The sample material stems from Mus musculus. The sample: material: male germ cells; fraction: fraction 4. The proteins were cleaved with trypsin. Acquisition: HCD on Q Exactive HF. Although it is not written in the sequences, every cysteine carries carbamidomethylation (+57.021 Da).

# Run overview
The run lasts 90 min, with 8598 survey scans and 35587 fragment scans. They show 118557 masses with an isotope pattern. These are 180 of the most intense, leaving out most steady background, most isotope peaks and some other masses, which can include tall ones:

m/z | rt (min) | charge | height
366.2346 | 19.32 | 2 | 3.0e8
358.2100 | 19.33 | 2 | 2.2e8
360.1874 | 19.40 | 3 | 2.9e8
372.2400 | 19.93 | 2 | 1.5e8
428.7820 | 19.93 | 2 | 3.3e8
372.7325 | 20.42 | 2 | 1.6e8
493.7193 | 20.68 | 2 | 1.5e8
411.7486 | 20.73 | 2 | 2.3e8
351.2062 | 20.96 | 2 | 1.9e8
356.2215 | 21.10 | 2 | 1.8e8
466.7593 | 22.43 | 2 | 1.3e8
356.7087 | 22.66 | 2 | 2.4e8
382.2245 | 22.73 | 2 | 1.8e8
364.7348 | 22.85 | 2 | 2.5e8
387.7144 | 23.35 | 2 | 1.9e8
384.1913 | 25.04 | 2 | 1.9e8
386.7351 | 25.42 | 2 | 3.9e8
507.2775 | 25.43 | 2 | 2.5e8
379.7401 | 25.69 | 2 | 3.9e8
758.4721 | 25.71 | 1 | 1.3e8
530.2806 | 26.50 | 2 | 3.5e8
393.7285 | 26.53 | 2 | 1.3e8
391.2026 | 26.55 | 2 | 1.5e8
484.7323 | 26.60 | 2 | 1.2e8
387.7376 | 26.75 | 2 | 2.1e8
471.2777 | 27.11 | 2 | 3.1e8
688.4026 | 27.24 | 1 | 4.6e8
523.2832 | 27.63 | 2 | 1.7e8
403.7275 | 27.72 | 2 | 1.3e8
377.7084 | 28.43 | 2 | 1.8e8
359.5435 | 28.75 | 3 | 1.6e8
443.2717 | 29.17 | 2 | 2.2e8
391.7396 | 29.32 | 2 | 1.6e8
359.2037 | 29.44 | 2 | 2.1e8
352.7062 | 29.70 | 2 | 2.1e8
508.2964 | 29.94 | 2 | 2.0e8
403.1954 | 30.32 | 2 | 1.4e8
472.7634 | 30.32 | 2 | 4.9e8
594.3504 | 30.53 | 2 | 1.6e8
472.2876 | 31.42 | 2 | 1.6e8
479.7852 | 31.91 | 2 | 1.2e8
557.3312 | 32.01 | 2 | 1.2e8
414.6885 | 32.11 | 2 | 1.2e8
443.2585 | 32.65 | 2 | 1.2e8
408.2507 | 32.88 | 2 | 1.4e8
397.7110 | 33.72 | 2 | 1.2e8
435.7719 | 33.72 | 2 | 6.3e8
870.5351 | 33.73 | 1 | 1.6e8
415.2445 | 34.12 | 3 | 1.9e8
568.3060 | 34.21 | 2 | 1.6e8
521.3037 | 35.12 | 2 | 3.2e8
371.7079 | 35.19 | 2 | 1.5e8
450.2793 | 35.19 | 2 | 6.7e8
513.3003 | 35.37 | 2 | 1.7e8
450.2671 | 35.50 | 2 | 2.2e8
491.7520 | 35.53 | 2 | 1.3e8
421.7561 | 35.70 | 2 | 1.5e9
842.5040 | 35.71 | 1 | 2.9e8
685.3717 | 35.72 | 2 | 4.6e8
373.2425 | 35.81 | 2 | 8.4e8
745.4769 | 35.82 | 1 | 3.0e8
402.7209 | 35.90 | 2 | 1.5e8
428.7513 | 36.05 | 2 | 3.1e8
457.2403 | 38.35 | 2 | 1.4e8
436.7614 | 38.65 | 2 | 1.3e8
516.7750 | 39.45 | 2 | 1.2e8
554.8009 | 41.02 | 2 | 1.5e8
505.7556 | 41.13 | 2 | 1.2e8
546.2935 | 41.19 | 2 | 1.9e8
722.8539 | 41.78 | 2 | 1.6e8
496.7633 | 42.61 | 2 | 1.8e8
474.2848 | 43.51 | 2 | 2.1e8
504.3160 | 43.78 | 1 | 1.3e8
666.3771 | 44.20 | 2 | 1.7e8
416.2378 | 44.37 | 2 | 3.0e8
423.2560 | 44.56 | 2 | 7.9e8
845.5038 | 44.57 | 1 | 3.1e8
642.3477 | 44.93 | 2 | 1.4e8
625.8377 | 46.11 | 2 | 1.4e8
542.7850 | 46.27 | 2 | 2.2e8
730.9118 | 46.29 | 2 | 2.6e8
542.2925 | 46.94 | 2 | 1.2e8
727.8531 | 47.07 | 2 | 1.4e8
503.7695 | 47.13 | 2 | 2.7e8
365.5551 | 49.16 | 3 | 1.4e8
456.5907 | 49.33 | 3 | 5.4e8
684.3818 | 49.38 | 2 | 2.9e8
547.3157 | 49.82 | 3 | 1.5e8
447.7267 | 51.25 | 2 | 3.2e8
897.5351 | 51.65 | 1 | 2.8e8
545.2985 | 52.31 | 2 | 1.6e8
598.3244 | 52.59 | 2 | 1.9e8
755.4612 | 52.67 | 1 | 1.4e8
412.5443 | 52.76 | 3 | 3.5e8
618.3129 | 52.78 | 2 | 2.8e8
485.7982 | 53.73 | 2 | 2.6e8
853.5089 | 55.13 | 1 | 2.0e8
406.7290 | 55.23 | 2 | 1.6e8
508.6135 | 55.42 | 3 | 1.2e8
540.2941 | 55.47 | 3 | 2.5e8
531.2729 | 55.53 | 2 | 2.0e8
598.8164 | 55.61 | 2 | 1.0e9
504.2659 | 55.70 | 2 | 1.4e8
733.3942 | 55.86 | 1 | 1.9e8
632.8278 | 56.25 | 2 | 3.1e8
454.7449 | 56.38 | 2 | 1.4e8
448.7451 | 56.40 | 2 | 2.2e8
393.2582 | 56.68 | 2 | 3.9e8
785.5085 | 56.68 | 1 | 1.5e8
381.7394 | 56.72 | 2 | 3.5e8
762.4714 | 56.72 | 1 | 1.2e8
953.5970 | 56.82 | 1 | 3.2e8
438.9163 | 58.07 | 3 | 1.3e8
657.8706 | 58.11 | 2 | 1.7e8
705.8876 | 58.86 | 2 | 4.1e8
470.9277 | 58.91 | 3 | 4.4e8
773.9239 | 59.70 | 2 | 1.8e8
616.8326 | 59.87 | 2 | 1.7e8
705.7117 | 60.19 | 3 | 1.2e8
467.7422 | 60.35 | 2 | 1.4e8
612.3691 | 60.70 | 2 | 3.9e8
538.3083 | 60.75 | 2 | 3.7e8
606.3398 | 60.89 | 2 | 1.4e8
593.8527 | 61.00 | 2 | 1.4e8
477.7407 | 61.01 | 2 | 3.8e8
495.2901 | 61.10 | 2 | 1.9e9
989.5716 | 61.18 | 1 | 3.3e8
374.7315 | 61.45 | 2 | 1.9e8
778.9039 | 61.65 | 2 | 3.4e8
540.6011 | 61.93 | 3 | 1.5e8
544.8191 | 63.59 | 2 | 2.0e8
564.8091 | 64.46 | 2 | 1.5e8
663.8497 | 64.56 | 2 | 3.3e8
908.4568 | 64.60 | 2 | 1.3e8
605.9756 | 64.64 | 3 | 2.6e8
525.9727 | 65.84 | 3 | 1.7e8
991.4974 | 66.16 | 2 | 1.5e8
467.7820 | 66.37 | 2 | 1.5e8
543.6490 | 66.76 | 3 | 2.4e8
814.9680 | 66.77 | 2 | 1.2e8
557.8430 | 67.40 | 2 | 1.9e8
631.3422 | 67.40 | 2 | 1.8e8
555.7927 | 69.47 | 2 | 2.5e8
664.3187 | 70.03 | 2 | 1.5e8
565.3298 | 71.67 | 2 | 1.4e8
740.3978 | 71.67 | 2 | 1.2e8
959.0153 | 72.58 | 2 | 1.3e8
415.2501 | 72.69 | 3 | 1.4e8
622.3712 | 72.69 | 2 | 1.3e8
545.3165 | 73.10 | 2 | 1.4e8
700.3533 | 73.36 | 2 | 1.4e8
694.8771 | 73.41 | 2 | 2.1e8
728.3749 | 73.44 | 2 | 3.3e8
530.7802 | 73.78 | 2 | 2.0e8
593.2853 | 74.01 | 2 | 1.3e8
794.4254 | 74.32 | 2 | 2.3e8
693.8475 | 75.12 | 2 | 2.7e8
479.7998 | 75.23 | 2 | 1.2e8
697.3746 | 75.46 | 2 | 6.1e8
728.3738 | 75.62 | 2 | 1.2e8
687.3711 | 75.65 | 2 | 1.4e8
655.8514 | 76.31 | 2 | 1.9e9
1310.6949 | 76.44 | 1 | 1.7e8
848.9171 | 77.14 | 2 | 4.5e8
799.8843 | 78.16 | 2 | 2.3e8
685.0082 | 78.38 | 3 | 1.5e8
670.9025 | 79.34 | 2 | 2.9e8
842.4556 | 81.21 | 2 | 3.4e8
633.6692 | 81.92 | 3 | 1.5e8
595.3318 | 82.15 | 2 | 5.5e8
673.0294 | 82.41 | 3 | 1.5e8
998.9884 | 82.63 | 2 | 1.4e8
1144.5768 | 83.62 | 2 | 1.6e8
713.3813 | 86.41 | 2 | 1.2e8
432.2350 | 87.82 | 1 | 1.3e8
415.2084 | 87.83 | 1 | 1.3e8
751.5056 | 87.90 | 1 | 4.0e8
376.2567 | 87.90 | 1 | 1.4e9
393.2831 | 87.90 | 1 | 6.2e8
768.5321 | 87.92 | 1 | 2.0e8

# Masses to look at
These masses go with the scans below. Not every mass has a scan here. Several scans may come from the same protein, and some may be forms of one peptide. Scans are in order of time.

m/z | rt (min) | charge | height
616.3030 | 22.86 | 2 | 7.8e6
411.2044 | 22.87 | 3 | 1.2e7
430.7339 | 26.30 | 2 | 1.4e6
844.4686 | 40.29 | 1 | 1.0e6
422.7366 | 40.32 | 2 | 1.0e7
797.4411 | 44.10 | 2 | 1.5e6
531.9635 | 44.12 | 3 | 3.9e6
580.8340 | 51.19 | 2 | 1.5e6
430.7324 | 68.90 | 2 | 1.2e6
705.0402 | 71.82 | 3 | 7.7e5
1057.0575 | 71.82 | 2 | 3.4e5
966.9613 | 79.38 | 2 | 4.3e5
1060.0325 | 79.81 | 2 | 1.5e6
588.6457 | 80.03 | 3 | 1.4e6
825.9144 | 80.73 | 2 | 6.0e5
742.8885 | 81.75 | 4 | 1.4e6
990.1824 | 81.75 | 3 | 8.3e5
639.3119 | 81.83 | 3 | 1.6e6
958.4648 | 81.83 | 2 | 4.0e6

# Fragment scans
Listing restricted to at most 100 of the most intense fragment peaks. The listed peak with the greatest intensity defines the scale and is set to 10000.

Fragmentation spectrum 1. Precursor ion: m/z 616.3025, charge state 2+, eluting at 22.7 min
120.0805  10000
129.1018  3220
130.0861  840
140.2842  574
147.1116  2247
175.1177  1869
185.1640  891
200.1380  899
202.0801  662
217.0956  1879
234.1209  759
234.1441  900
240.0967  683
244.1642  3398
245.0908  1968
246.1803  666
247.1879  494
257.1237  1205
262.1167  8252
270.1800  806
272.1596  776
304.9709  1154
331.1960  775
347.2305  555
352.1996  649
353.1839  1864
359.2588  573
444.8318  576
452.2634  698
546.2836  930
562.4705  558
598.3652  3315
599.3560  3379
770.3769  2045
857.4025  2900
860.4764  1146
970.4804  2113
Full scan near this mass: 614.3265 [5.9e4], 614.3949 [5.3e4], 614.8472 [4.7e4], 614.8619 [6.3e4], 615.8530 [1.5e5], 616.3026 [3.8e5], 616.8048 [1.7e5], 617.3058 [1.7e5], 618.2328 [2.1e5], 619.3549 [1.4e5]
Call: FNLSSHSQSPK
Assignment confidence: high
Other contenders: n/a
Annotated peaks:
147.1116	y1
244.1642	y2
331.1960	y3
546.2836	y5
770.3769	y7
857.4025	y8
970.4804	y9
262.1167	b2
129.1018	y1-H2O
130.0861	y1-NH3
245.0908	b2-NH3
234.1209	a2
120.0805	imm(F)

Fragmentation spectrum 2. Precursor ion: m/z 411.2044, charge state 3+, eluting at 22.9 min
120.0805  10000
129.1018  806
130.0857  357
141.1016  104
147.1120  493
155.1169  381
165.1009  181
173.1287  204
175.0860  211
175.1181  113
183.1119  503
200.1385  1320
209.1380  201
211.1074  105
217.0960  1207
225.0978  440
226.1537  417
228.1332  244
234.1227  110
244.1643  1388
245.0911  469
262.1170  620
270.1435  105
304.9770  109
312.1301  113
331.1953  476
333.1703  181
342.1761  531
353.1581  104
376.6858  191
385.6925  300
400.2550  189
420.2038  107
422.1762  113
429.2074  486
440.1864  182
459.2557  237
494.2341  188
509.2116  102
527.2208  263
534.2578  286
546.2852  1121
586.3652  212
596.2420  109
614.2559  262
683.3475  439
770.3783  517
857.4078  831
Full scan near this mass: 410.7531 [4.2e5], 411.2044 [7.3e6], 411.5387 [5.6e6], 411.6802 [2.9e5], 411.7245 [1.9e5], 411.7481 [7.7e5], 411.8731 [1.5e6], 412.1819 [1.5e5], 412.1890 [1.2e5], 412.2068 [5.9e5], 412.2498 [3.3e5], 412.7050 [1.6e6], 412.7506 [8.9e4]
Same neutral mass as scan 1, in a different charge state and at about the same time. Recurring here: scan 1's b2, y1, y2, y3, y5, y7 and y8.
Call: FNLSSHSQSPK
Assignment confidence: high
Other contenders: n/a
Annotated peaks:
147.1120	y1
244.1643	y2
331.1953	y3
459.2557	y4
546.2852	y5
683.3475	y6
342.1761	y6++
770.3783	y7
385.6925	y7++
857.4078	y8
429.2074	y8++
262.1170	b2
129.1018	y1-H2O
130.0857	y1-NH3
226.1537	y2-H2O
333.1703	y6-H2O++
376.6858	y7-H2O++
420.2038	y8-H2O++
245.0911	b2-NH3
234.1227	a2
200.1385	internal NL-CO
225.0978	internal SH
228.1332	internal NL
312.1301	internal SSH
353.1581	internal HSQ
440.1864	internal SHSQ
120.0805	imm(F)

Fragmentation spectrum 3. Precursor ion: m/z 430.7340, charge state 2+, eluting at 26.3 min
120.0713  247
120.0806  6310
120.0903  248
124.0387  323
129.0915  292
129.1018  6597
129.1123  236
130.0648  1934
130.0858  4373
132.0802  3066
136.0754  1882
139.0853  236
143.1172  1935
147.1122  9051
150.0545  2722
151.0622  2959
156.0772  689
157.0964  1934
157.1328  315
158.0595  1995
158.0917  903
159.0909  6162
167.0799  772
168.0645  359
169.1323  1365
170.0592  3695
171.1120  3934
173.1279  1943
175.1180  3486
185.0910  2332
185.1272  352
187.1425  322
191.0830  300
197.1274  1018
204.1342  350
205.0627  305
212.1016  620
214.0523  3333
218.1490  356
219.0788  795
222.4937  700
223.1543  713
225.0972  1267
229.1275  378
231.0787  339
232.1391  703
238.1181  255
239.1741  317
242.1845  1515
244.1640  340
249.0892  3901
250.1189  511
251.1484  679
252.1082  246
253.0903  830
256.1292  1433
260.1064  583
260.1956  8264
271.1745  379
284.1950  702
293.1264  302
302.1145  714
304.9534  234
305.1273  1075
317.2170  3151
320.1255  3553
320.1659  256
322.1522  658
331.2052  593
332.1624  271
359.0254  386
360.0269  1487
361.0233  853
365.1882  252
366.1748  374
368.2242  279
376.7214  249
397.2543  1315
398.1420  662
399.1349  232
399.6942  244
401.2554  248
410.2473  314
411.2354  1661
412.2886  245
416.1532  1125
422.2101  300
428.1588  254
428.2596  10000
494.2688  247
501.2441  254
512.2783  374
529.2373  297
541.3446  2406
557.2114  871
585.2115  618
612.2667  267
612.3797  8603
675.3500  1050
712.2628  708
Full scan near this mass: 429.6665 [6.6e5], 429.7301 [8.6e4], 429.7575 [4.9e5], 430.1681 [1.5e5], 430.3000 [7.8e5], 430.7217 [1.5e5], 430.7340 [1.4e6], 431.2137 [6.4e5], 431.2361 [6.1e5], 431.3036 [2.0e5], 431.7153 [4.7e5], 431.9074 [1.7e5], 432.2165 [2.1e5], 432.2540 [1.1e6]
Call: TM(+15.99)ALPVGR
Assignment confidence: high
Other contenders: n/a
Annotated peaks:
175.1180	y1
232.1391	y2
331.2052	y3
428.2596	y4
541.3446	y5
271.1745	y5++
612.3797	y6
249.0892	b2
320.1255	b3
158.0917	y1-NH3
410.2473	y4-H2O
411.2354	y4-NH3
185.0910	b2-CH4SO
231.0787	b2-H2O
256.1292	b3-CH4SO
302.1145	b3-H2O
332.1624	internal M(+15.99)AL
129.1123	imm(R)

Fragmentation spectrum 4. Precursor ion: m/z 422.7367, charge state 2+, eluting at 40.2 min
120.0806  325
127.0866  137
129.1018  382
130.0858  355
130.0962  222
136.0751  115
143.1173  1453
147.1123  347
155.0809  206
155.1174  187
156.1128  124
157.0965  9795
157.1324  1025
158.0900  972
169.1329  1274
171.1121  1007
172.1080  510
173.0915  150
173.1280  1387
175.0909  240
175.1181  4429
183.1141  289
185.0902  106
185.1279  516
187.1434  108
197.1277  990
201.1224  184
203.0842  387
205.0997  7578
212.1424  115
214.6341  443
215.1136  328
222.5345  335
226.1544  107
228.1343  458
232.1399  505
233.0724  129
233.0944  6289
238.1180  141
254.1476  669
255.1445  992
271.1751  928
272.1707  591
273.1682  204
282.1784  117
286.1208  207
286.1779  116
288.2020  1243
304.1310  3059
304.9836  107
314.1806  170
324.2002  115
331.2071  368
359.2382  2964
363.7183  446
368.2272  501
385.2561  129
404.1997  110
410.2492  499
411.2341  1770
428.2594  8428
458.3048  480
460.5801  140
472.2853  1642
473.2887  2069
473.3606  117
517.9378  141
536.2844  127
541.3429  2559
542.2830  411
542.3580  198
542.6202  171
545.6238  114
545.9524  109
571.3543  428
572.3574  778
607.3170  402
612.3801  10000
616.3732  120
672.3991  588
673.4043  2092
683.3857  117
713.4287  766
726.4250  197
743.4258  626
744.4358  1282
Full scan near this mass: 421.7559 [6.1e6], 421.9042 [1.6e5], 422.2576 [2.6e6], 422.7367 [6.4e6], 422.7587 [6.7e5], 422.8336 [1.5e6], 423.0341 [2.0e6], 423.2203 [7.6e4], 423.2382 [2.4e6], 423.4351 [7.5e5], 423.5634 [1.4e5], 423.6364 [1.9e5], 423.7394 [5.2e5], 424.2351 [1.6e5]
Against scan 3, this peptide measures about 15.99 Da lighter. Recurring here: scan 3's y1, y2, y3, y4, y5, y5++ and y6. Shifted by that mass: scan 3's b2 to 233.0944, b3 to 304.1310.
Call: TMALPVGR
Assignment confidence: high
Other contenders: n/a
Annotated peaks:
175.1181	y1
232.1399	y2
331.2071	y3
428.2594	y4
214.6341	y4++
541.3429	y5
271.1751	y5++
612.3801	y6
743.4258	y7
233.0944	b2
304.1310	b3
158.0900	y1-NH3
215.1136	y2-NH3
314.1806	y3-NH3
410.2492	y4-H2O
411.2341	y4-NH3
286.1208	b3-H2O
205.0997	a2
129.1018	internal VG-CO
157.0965	internal VG
157.1324	internal AL-CO
169.1329	internal PV-CO
175.0909	internal MA-CO
185.1279	internal AL
197.1277	internal PV
203.0842	internal MA
254.1476	internal PVG
282.1784	internal ALP

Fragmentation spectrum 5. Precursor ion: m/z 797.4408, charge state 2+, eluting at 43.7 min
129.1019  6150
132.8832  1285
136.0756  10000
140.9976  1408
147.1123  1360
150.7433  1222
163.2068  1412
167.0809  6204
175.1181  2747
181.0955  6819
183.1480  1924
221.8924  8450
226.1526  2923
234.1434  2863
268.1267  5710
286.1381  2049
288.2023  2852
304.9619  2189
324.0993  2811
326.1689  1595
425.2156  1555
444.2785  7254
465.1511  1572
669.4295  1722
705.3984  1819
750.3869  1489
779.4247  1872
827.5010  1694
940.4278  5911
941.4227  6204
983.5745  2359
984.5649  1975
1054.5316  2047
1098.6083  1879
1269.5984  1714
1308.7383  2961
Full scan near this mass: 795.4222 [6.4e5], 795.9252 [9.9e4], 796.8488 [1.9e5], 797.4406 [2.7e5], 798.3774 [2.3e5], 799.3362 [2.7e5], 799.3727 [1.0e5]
Call: PSTPLDGVGTPKPLSK
Assignment confidence: high
Other contenders: n/a
Annotated peaks:
147.1123	y1
234.1434	y2
444.2785	y4
669.4295	y6
827.5010	y8
983.5745	y10
1098.6083	y11
1308.7383	y13
705.3984	y14++
286.1381	b3
129.1019	y1-H2O
167.0809	b2-H2O
268.1267	b3-H2O
326.1689	internal PLD

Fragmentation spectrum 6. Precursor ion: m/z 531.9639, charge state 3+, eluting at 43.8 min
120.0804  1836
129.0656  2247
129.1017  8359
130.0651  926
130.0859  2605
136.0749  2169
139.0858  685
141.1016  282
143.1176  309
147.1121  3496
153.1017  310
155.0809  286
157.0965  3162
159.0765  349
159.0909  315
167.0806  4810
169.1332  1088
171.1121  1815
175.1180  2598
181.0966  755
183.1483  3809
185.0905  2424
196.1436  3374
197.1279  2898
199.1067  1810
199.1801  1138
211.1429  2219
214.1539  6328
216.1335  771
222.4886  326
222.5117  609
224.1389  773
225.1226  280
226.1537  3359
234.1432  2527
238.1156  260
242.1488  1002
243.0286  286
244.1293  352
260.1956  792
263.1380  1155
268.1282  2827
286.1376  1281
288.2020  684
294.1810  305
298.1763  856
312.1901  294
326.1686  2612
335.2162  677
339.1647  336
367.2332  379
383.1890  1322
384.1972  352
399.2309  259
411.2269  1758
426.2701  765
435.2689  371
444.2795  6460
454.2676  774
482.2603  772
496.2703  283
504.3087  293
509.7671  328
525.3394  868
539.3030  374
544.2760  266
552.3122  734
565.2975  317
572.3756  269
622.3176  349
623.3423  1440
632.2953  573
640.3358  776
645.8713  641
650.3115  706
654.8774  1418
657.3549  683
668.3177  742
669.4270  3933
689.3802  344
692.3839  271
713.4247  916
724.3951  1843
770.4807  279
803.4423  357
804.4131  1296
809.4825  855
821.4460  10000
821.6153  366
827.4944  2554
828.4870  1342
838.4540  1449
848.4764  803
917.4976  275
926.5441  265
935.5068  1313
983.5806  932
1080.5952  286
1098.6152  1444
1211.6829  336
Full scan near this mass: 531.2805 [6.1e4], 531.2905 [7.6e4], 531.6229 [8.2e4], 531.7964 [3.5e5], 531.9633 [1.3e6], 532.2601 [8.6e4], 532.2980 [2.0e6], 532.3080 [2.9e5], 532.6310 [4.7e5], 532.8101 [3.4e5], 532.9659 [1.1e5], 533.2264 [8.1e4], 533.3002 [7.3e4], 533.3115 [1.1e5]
Same neutral mass as scan 5, at another charge and at about the same time. Recurring here: scan 5's b3, y1, y2, y4, y6, y8, y10 and y11.
Call: PSTPLDGVGTPKPLSK
Assignment confidence: high
Other contenders: n/a
Annotated peaks:
147.1121	y1
234.1432	y2
444.2795	y4
572.3756	y5
669.4270	y6
335.2162	y6++
770.4807	y7
827.4944	y8
983.5806	y10
1098.6152	y11
1211.6829	y12
654.8774	y13++
185.0905	b2
286.1376	b3
383.1890	b4
496.2703	b5
668.3177	b7
724.3951	b15++
129.1017	y1-H2O
130.0859	y1-NH3
216.1335	y2-H2O
426.2701	y4-H2O
809.4825	y8-H2O
1080.5952	y11-H2O
645.8713	y13-H2O++
167.0806	b2-H2O
268.1282	b3-H2O
650.3115	b7-H2O
157.0965	a2
294.1810	internal TPL-H2O
298.1763	internal PLS
312.1901	internal TPL
326.1686	internal PLD
482.2603	internal PLDGV

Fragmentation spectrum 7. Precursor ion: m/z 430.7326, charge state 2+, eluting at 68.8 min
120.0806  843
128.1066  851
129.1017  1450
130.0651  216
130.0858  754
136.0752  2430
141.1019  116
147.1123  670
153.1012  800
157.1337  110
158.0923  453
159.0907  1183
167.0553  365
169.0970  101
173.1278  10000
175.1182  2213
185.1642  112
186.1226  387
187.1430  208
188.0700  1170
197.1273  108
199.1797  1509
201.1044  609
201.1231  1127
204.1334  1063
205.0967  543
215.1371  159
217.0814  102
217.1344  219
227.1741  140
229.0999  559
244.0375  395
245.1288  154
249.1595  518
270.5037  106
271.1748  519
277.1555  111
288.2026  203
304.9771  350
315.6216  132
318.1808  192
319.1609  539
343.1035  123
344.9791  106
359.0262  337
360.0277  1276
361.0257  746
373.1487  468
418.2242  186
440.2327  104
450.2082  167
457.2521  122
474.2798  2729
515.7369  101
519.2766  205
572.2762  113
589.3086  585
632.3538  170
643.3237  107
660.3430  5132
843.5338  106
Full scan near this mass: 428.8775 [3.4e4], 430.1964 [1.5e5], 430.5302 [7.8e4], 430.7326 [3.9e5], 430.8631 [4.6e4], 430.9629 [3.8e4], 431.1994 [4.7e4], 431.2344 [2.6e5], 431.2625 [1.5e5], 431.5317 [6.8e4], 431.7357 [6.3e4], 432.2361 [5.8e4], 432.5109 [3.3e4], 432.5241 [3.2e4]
Call: SIADWLR
Assignment confidence: high
Other contenders: n/a
Annotated peaks:
175.1182	y1
288.2026	y2
474.2798	y3
589.3086	y4
660.3430	y5
201.1231	b2
158.0923	y1-NH3
271.1748	y2-NH3
457.2521	y3-NH3
572.2762	y4-NH3
643.3237	y5-NH3
173.1278	a2
373.1487	internal ADW
159.0907	imm(W)

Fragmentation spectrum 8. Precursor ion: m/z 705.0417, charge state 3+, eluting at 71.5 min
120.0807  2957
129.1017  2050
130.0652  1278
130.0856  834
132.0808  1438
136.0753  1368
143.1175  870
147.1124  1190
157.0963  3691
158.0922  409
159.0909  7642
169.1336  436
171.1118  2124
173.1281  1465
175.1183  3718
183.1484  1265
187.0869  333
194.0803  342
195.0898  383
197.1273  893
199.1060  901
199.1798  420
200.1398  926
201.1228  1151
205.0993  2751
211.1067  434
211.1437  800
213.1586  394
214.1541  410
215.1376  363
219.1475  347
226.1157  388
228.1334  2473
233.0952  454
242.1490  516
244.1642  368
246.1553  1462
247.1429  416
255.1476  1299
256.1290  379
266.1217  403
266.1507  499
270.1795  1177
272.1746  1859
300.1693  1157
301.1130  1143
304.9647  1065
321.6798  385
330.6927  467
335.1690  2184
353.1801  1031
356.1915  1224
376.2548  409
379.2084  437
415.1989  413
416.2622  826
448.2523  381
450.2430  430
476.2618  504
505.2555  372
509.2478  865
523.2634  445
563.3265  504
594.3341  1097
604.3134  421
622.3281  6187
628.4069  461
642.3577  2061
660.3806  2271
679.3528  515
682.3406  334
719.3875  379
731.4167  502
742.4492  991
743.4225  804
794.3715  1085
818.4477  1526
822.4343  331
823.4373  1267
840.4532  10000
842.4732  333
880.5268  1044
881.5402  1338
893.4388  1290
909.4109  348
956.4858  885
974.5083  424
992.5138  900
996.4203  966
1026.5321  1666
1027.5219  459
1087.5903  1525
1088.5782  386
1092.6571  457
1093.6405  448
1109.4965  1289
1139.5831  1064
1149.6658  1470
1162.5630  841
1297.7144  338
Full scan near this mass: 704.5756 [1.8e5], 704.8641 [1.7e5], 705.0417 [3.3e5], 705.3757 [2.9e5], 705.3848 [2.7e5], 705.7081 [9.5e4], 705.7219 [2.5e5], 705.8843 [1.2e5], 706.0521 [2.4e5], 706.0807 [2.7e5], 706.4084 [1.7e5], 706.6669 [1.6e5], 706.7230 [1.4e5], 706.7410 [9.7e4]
Call: HGAISGVPPASLWPTPEQLR
Assignment confidence: high
Other contenders: n/a
Annotated peaks:
175.1183	y1
416.2622	y3
642.3577	y5
321.6798	y5++
840.4532	y7
1026.5321	y8
1297.7144	y11
195.0898	b2
266.1217	b3
379.2084	b4
523.2634	b6
622.3281	b7
719.3875	b8
974.5083	b11
1087.5903	b12
158.0922	y1-NH3
822.4343	y7-H2O
823.4373	y7-NH3
505.2555	b6-H2O
604.3134	b7-H2O
956.4858	b11-H2O
594.3341	a7
242.1490	internal GAI
256.1290	internal PAS
266.1507	internal PPA
353.1801	internal PPAS
159.0909	imm(W)

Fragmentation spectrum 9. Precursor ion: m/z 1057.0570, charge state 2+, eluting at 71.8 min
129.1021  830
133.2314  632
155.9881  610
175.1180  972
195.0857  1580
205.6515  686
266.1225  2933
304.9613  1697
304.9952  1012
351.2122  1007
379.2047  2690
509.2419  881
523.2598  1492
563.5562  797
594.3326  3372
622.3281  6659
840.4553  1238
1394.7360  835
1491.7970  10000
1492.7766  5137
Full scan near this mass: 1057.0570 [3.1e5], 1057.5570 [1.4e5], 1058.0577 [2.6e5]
Same neutral mass as scan 8, at another charge and at about the same time. Recurring here: that scan's b2, b3, b4, b6, b7, y1 and y7.
Call: HGAISGVPPASLWPTPEQLR
Assignment confidence: fairly high
Other contenders: n/a
Annotated peaks:
175.1180	y1
840.4553	y7
1394.7360	y12
1491.7970	y13
195.0857	b2
266.1225	b3
379.2047	b4
523.2598	b6
622.3281	b7
351.2122	a4
594.3326	a7

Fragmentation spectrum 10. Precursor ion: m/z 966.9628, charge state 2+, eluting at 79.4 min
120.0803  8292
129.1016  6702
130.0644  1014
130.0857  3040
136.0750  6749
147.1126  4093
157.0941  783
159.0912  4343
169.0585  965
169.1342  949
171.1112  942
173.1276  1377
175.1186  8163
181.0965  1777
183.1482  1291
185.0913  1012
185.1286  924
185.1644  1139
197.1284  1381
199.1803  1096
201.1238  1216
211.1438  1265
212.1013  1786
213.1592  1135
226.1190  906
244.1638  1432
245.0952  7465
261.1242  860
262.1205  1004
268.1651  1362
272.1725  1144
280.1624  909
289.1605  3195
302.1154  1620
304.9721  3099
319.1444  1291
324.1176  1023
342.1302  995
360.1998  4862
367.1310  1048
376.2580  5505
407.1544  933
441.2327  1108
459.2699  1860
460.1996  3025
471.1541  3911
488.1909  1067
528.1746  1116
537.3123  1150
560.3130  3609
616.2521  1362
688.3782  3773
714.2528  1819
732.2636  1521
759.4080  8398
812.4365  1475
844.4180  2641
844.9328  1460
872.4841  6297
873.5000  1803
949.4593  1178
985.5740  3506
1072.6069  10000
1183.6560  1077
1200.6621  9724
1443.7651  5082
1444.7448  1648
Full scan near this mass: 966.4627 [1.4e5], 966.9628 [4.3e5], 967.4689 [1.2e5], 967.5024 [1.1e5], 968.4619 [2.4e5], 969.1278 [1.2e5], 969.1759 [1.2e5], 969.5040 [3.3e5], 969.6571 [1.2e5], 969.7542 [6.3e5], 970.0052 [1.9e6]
Call: EDPM(+15.99)GWQSLLAQTVANR at M+1
Assignment confidence: high
Other contenders: n/a
Annotated peaks:
175.1186	y1
289.1605	y2
360.1998	y3
459.2699	y4
560.3130	y5
688.3782	y6
759.4080	y7
872.4841	y8
985.5740	y9
1072.6069	y10
1200.6621	y11
1443.7651	y13
342.1302	b3
732.2636	b6
324.1176	b3-H2O
471.1541	b4-H2O
528.1746	b5-H2O
714.2528	b6-H2O
171.1112	internal VA
173.1276	internal SL-CO
185.1286	internal LA
201.1238	internal SL
245.0952	internal PM(+15.99)
302.1154	internal PM(+15.99)G
488.1909	internal PM(+15.99)GW
616.2521	internal PM(+15.99)GWQ
159.0912	imm(W)

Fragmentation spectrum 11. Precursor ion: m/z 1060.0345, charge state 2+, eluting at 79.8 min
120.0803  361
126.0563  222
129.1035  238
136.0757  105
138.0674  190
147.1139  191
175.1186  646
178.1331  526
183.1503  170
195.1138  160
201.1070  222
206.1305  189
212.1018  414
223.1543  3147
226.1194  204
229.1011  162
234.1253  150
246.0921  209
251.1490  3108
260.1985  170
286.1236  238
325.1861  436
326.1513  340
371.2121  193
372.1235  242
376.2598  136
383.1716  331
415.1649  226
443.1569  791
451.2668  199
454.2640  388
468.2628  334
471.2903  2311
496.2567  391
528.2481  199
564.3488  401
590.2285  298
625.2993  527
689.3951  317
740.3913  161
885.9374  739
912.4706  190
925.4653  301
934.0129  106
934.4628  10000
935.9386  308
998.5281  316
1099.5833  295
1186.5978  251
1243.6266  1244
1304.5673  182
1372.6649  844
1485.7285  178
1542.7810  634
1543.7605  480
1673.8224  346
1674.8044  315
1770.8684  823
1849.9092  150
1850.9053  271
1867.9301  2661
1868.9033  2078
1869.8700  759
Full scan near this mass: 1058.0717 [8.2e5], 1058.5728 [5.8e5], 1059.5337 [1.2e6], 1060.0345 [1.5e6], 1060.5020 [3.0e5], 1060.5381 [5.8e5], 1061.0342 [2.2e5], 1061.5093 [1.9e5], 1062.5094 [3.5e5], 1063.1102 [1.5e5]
Call: HLPPMGLEGSTSFAELLYR at M+1
Assignment confidence: high
Other contenders: n/a
Annotated peaks:
175.1186	y1
451.2668	y3
564.3488	y4
998.5281	y8
1099.5833	y9
1186.5978	y10
1243.6266	y11
1372.6649	y12
1542.7810	y14
1673.8224	y15
1770.8684	y16
885.9374	y16++
1867.9301	y17
934.4628	y17++
251.1490	b2
1849.9092	y17-H2O
1850.9053	y17-NH3
925.4653	y17-H2O++
223.1543	a2
195.1138	internal PP
201.1070	internal PM-CO
229.1011	internal PM
286.1236	internal PMG
326.1513	internal PPM
383.1716	internal PPMG
496.2567	internal PPMGL
528.2481	internal PMGLE
625.2993	internal PPMGLE
120.0803	imm(F)
136.0757	imm(Y)

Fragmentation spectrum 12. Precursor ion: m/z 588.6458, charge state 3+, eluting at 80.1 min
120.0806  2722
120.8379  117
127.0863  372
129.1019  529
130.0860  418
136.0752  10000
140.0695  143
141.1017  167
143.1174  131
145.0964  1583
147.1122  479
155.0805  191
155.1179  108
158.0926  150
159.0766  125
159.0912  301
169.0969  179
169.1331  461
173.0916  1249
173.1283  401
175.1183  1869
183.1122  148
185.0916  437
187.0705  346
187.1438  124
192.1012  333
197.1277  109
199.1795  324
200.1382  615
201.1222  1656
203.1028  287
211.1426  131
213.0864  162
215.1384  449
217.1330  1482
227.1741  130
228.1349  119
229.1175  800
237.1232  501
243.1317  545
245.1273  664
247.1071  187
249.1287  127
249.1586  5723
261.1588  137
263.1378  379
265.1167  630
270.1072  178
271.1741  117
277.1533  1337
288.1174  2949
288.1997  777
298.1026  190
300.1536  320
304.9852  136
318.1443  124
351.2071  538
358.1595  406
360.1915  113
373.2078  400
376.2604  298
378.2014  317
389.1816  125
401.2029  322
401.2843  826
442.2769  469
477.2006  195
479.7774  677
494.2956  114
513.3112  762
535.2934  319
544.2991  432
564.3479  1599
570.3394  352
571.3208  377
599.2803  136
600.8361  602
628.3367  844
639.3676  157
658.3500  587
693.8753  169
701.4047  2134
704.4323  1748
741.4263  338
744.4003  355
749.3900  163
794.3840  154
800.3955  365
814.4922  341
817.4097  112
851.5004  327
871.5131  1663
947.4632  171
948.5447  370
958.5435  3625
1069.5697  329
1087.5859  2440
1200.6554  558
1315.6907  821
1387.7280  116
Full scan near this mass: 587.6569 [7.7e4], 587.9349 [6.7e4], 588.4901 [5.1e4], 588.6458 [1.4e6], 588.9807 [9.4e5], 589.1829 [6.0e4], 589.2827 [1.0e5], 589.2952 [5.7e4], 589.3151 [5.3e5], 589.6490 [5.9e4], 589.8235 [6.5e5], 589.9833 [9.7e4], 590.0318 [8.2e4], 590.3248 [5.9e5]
Call: LYTADLESGLHYLLR
Assignment confidence: high
Other contenders: n/a
Annotated peaks:
175.1183	y1
288.1997	y2
401.2843	y3
564.3479	y4
701.4047	y5
351.2071	y5++
814.4922	y6
871.5131	y7
958.5435	y8
479.7774	y8++
1087.5859	y9
544.2991	y9++
1200.6554	y10
600.8361	y10++
1315.6907	y11
658.3500	y11++
693.8753	y12++
744.4003	y13++
277.1533	b2
378.2014	b3
158.0926	y1-NH3
271.1741	y2-NH3
1069.5697	y9-H2O
535.2934	y9-H2O++
817.4097	y14-NH3++
360.1915	b3-H2O
249.1586	a2
145.0964	internal TA-CO
155.0805	internal TA-H2O
159.0766	internal AD-CO
173.0916	internal TA
187.0705	internal AD
199.1795	internal LL-CO
201.1222	internal DL-CO
215.1384	internal LE-CO
227.1741	internal LL
229.1175	internal DL
237.1232	internal YT-CO
243.1317	internal LE
247.1071	internal YT-H2O
265.1167	internal YT
270.1072	internal TAD-H2O
288.1174	internal TAD
300.1536	internal ADL
358.1595	internal DLE
401.2029	internal TADL
136.0752	imm(Y)

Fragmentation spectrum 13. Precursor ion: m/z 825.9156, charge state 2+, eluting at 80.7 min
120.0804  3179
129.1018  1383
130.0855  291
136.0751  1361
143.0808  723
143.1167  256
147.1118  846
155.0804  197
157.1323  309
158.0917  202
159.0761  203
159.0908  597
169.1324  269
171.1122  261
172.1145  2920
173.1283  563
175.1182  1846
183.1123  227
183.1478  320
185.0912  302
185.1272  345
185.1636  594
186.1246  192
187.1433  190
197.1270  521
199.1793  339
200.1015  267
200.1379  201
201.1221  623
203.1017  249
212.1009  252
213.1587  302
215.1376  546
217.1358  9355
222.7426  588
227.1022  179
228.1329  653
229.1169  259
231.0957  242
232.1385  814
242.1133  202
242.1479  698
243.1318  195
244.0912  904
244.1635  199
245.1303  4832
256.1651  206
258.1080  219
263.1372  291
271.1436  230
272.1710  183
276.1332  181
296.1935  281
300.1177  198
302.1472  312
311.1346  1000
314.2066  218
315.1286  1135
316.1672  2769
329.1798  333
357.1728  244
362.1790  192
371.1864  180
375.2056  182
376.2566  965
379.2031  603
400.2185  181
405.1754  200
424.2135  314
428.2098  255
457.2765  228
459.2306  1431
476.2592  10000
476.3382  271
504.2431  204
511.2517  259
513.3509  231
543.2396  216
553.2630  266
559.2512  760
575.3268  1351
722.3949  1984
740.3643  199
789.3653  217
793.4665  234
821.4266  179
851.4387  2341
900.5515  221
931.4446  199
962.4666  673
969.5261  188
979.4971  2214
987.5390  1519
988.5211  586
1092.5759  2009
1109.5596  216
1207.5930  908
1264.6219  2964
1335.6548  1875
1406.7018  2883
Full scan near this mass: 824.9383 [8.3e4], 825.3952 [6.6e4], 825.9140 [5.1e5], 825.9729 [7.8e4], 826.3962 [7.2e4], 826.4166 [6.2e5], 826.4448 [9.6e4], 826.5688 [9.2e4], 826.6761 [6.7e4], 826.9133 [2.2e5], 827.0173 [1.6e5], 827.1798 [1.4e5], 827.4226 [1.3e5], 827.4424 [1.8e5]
Call: MIAAGDLQEFVPFGR
Assignment confidence: high
Other contenders: n/a
Annotated peaks:
175.1182	y1
232.1385	y2
379.2031	y3
476.2592	y4
575.3268	y5
722.3949	y6
851.4387	y7
979.4971	y8
1092.5759	y9
1207.5930	y10
1264.6219	y11
1335.6548	y12
1406.7018	y13
245.1303	b2
316.1672	b3
559.2512	b6
158.0917	y1-NH3
362.1790	y3-NH3
459.2306	y4-NH3
962.4666	y8-NH3
217.1358	a2
143.0808	internal AA
157.1323	internal IA-CO
169.1324	internal VP-CO
185.1272	internal IA
197.1270	internal VP
200.1015	internal AAG
201.1221	internal DL-CO
229.1169	internal DL
242.1479	internal LQ
244.0912	internal AGD
256.1651	internal IAA
258.1080	internal QE
302.1472	internal PFG
315.1286	internal AAGD
357.1728	internal DLQ
405.1754	internal QEF
504.2431	internal QEFV
120.0804	imm(F)

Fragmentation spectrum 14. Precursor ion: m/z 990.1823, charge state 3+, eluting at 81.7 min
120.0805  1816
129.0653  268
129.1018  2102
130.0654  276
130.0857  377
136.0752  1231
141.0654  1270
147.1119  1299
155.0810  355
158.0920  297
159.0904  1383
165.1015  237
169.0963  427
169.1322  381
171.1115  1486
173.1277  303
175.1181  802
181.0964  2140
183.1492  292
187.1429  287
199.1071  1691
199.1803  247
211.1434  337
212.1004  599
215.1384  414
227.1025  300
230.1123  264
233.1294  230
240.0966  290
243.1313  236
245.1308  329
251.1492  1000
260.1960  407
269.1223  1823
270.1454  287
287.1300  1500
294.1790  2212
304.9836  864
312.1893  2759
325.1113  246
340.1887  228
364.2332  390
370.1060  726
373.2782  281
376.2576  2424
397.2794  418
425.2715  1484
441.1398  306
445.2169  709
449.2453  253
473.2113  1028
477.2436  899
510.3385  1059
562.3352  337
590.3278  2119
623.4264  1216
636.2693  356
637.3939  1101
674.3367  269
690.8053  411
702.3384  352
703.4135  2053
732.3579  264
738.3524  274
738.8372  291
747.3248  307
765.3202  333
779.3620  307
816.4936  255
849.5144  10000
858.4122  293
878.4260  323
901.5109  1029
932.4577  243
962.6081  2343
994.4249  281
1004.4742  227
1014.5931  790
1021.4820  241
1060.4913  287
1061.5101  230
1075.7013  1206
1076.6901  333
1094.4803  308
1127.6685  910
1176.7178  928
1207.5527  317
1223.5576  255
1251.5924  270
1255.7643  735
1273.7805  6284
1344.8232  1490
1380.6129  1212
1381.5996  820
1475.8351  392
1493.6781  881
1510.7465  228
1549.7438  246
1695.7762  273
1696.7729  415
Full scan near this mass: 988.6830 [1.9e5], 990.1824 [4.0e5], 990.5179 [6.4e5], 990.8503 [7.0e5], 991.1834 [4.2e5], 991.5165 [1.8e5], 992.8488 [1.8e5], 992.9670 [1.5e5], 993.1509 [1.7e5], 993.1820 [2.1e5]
Call: GTQWYEQTKEELMAPTLLPELHLLK
Assignment confidence: high
Other contenders: n/a
Annotated peaks:
147.1119	y1
260.1960	y2
373.2782	y3
187.1429	y3++
510.3385	y4
623.4264	y5
849.5144	y7
425.2715	y7++
962.6081	y8
1075.7013	y9
1176.7178	y10
1273.7805	y11
637.3939	y11++
1344.8232	y12
287.1300	b3
473.2113	b4
636.2693	b5
765.3202	b6
994.4249	b8
1380.6129	b11
690.8053	b11++
1493.6781	b12
1695.7762	b14
129.1018	y1-H2O
130.0857	y1-NH3
1255.7643	y11-H2O
141.0654	b2-H2O
269.1223	b3-H2O
738.3524	b12-H2O++
738.8372	b12-NH3++
445.2169	a4
169.0963	internal AP
171.1115	internal PT-CO
181.0964	internal PT-H2O
183.1492	internal LP-CO
199.1071	internal PT
211.1434	internal LP
212.1004	internal TQ-H2O
215.1384	internal TL
227.1025	internal PE
230.1123	internal TQ
243.1313	internal EL
245.1308	internal LM
251.1492	internal LH
270.1454	internal APT
294.1790	internal PTL-H2O
312.1893	internal PTL
364.2332	internal LHL
477.2436	internal PELH
590.3278	internal PELHL
703.4135	internal PELHLL
136.0752	imm(Y)
159.0904	imm(W)
1696.7729	b14 isotope

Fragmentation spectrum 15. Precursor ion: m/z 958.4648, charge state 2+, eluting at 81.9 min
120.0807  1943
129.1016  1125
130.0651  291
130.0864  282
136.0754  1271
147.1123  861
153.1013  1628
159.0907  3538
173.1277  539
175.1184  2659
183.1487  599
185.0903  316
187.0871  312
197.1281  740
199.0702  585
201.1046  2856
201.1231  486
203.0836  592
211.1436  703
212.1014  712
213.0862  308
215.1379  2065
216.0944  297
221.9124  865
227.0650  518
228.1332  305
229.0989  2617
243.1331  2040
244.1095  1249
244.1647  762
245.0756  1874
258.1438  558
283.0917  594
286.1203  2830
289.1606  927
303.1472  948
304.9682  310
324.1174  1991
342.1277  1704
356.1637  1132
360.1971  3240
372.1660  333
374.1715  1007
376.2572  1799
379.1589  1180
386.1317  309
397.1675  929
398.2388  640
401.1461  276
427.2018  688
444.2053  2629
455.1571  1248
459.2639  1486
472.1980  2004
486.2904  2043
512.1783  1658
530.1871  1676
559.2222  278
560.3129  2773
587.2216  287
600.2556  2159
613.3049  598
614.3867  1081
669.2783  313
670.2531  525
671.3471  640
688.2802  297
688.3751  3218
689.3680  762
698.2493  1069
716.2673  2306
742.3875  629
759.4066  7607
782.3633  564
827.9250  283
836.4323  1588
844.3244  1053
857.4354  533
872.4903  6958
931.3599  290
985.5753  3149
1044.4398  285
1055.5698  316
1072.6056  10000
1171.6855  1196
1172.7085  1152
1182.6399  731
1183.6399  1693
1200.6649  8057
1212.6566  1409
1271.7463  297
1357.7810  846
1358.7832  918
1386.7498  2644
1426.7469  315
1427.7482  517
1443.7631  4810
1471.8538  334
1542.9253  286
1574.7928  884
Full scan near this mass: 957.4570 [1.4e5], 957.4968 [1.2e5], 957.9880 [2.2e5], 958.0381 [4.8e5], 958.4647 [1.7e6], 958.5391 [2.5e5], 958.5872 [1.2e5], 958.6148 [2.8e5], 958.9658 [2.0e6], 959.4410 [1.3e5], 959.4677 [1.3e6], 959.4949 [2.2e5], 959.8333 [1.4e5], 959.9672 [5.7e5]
Call: EDPMGWQSLLAQTVANR
Assignment confidence: high
Other contenders: n/a
Annotated peaks:
175.1184	y1
289.1606	y2
360.1971	y3
459.2639	y4
560.3129	y5
688.3751	y6
759.4066	y7
872.4903	y8
985.5753	y9
1072.6056	y10
1200.6649	y11
1386.7498	y12
1443.7631	y13
1574.7928	y14
836.4323	y15++
245.0756	b2
342.1277	b3
530.1871	b5
716.2673	b6
844.3244	b7
931.3599	b8
1044.4398	b9
671.3471	y6-NH3
742.3875	y7-NH3
1055.5698	y10-NH3
1183.6399	y11-NH3
1426.7469	y13-NH3
827.9250	y15-NH3++
227.0650	b2-H2O
324.1174	b3-H2O
455.1571	b4-H2O
512.1783	b5-H2O
173.1277	internal SL-CO
185.0903	internal DP-CO
201.1046	internal PM-CO
201.1231	internal SL
213.0862	internal DP
229.0989	internal PM
286.1203	internal PMG
372.1660	internal GWQ
401.1461	internal DPMG
472.1980	internal PMGW
600.2556	internal PMGWQ
159.0907	imm(W)
1427.7482	y13-NH3 isotope

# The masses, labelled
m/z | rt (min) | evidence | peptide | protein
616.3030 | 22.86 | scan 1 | FNLSSHSQSPK | Anapc1
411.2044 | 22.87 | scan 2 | FNLSSHSQSPK | Anapc1
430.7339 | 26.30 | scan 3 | TM(+15.99)ALPVGR | Anapc1
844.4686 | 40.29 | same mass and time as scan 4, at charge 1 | TMALPVGR | Anapc1
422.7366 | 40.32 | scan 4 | TMALPVGR | Anapc1
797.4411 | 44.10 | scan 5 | PSTPLDGVGTPKPLSK | Anapc1
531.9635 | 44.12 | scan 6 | PSTPLDGVGTPKPLSK | Anapc1
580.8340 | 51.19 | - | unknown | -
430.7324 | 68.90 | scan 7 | SIADWLR | Anapc1
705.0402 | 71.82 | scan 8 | HGAISGVPPASLWPTPEQLR | Gadd45gip1
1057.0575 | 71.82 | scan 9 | HGAISGVPPASLWPTPEQLR | Gadd45gip1
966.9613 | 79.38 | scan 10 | EDPM(+15.99)GWQSLLAQTVANR at M+1 | Anapc1
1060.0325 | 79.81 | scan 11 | HLPPMGLEGSTSFAELLYR at M+1 | Anapc1
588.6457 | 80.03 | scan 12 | LYTADLESGLHYLLR | Qsox2
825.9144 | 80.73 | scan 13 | MIAAGDLQEFVPFGR | Anapc1
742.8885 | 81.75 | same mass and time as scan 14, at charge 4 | GTQWYEQTKEELMAPTLLPELHLLK | Anapc1
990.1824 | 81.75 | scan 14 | GTQWYEQTKEELMAPTLLPELHLLK | Anapc1
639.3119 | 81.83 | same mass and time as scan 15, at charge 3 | EDPMGWQSLLAQTVANR | Anapc1
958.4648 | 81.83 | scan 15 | EDPMGWQSLLAQTVANR | Anapc1

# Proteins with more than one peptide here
- Scans 1, 2, 3, 4, 5, 6, 7, 10, 11, 13, 14 and 15: 8 peptides of Anaphase-promoting complex subunit 1 (Anapc1, P53995). These scans cover residues 11-25, 369-379, 528-543, 1077-1084, 1382-1388, 1640-1664, 1710-1726 and 1899-1917 of its 1944 residues.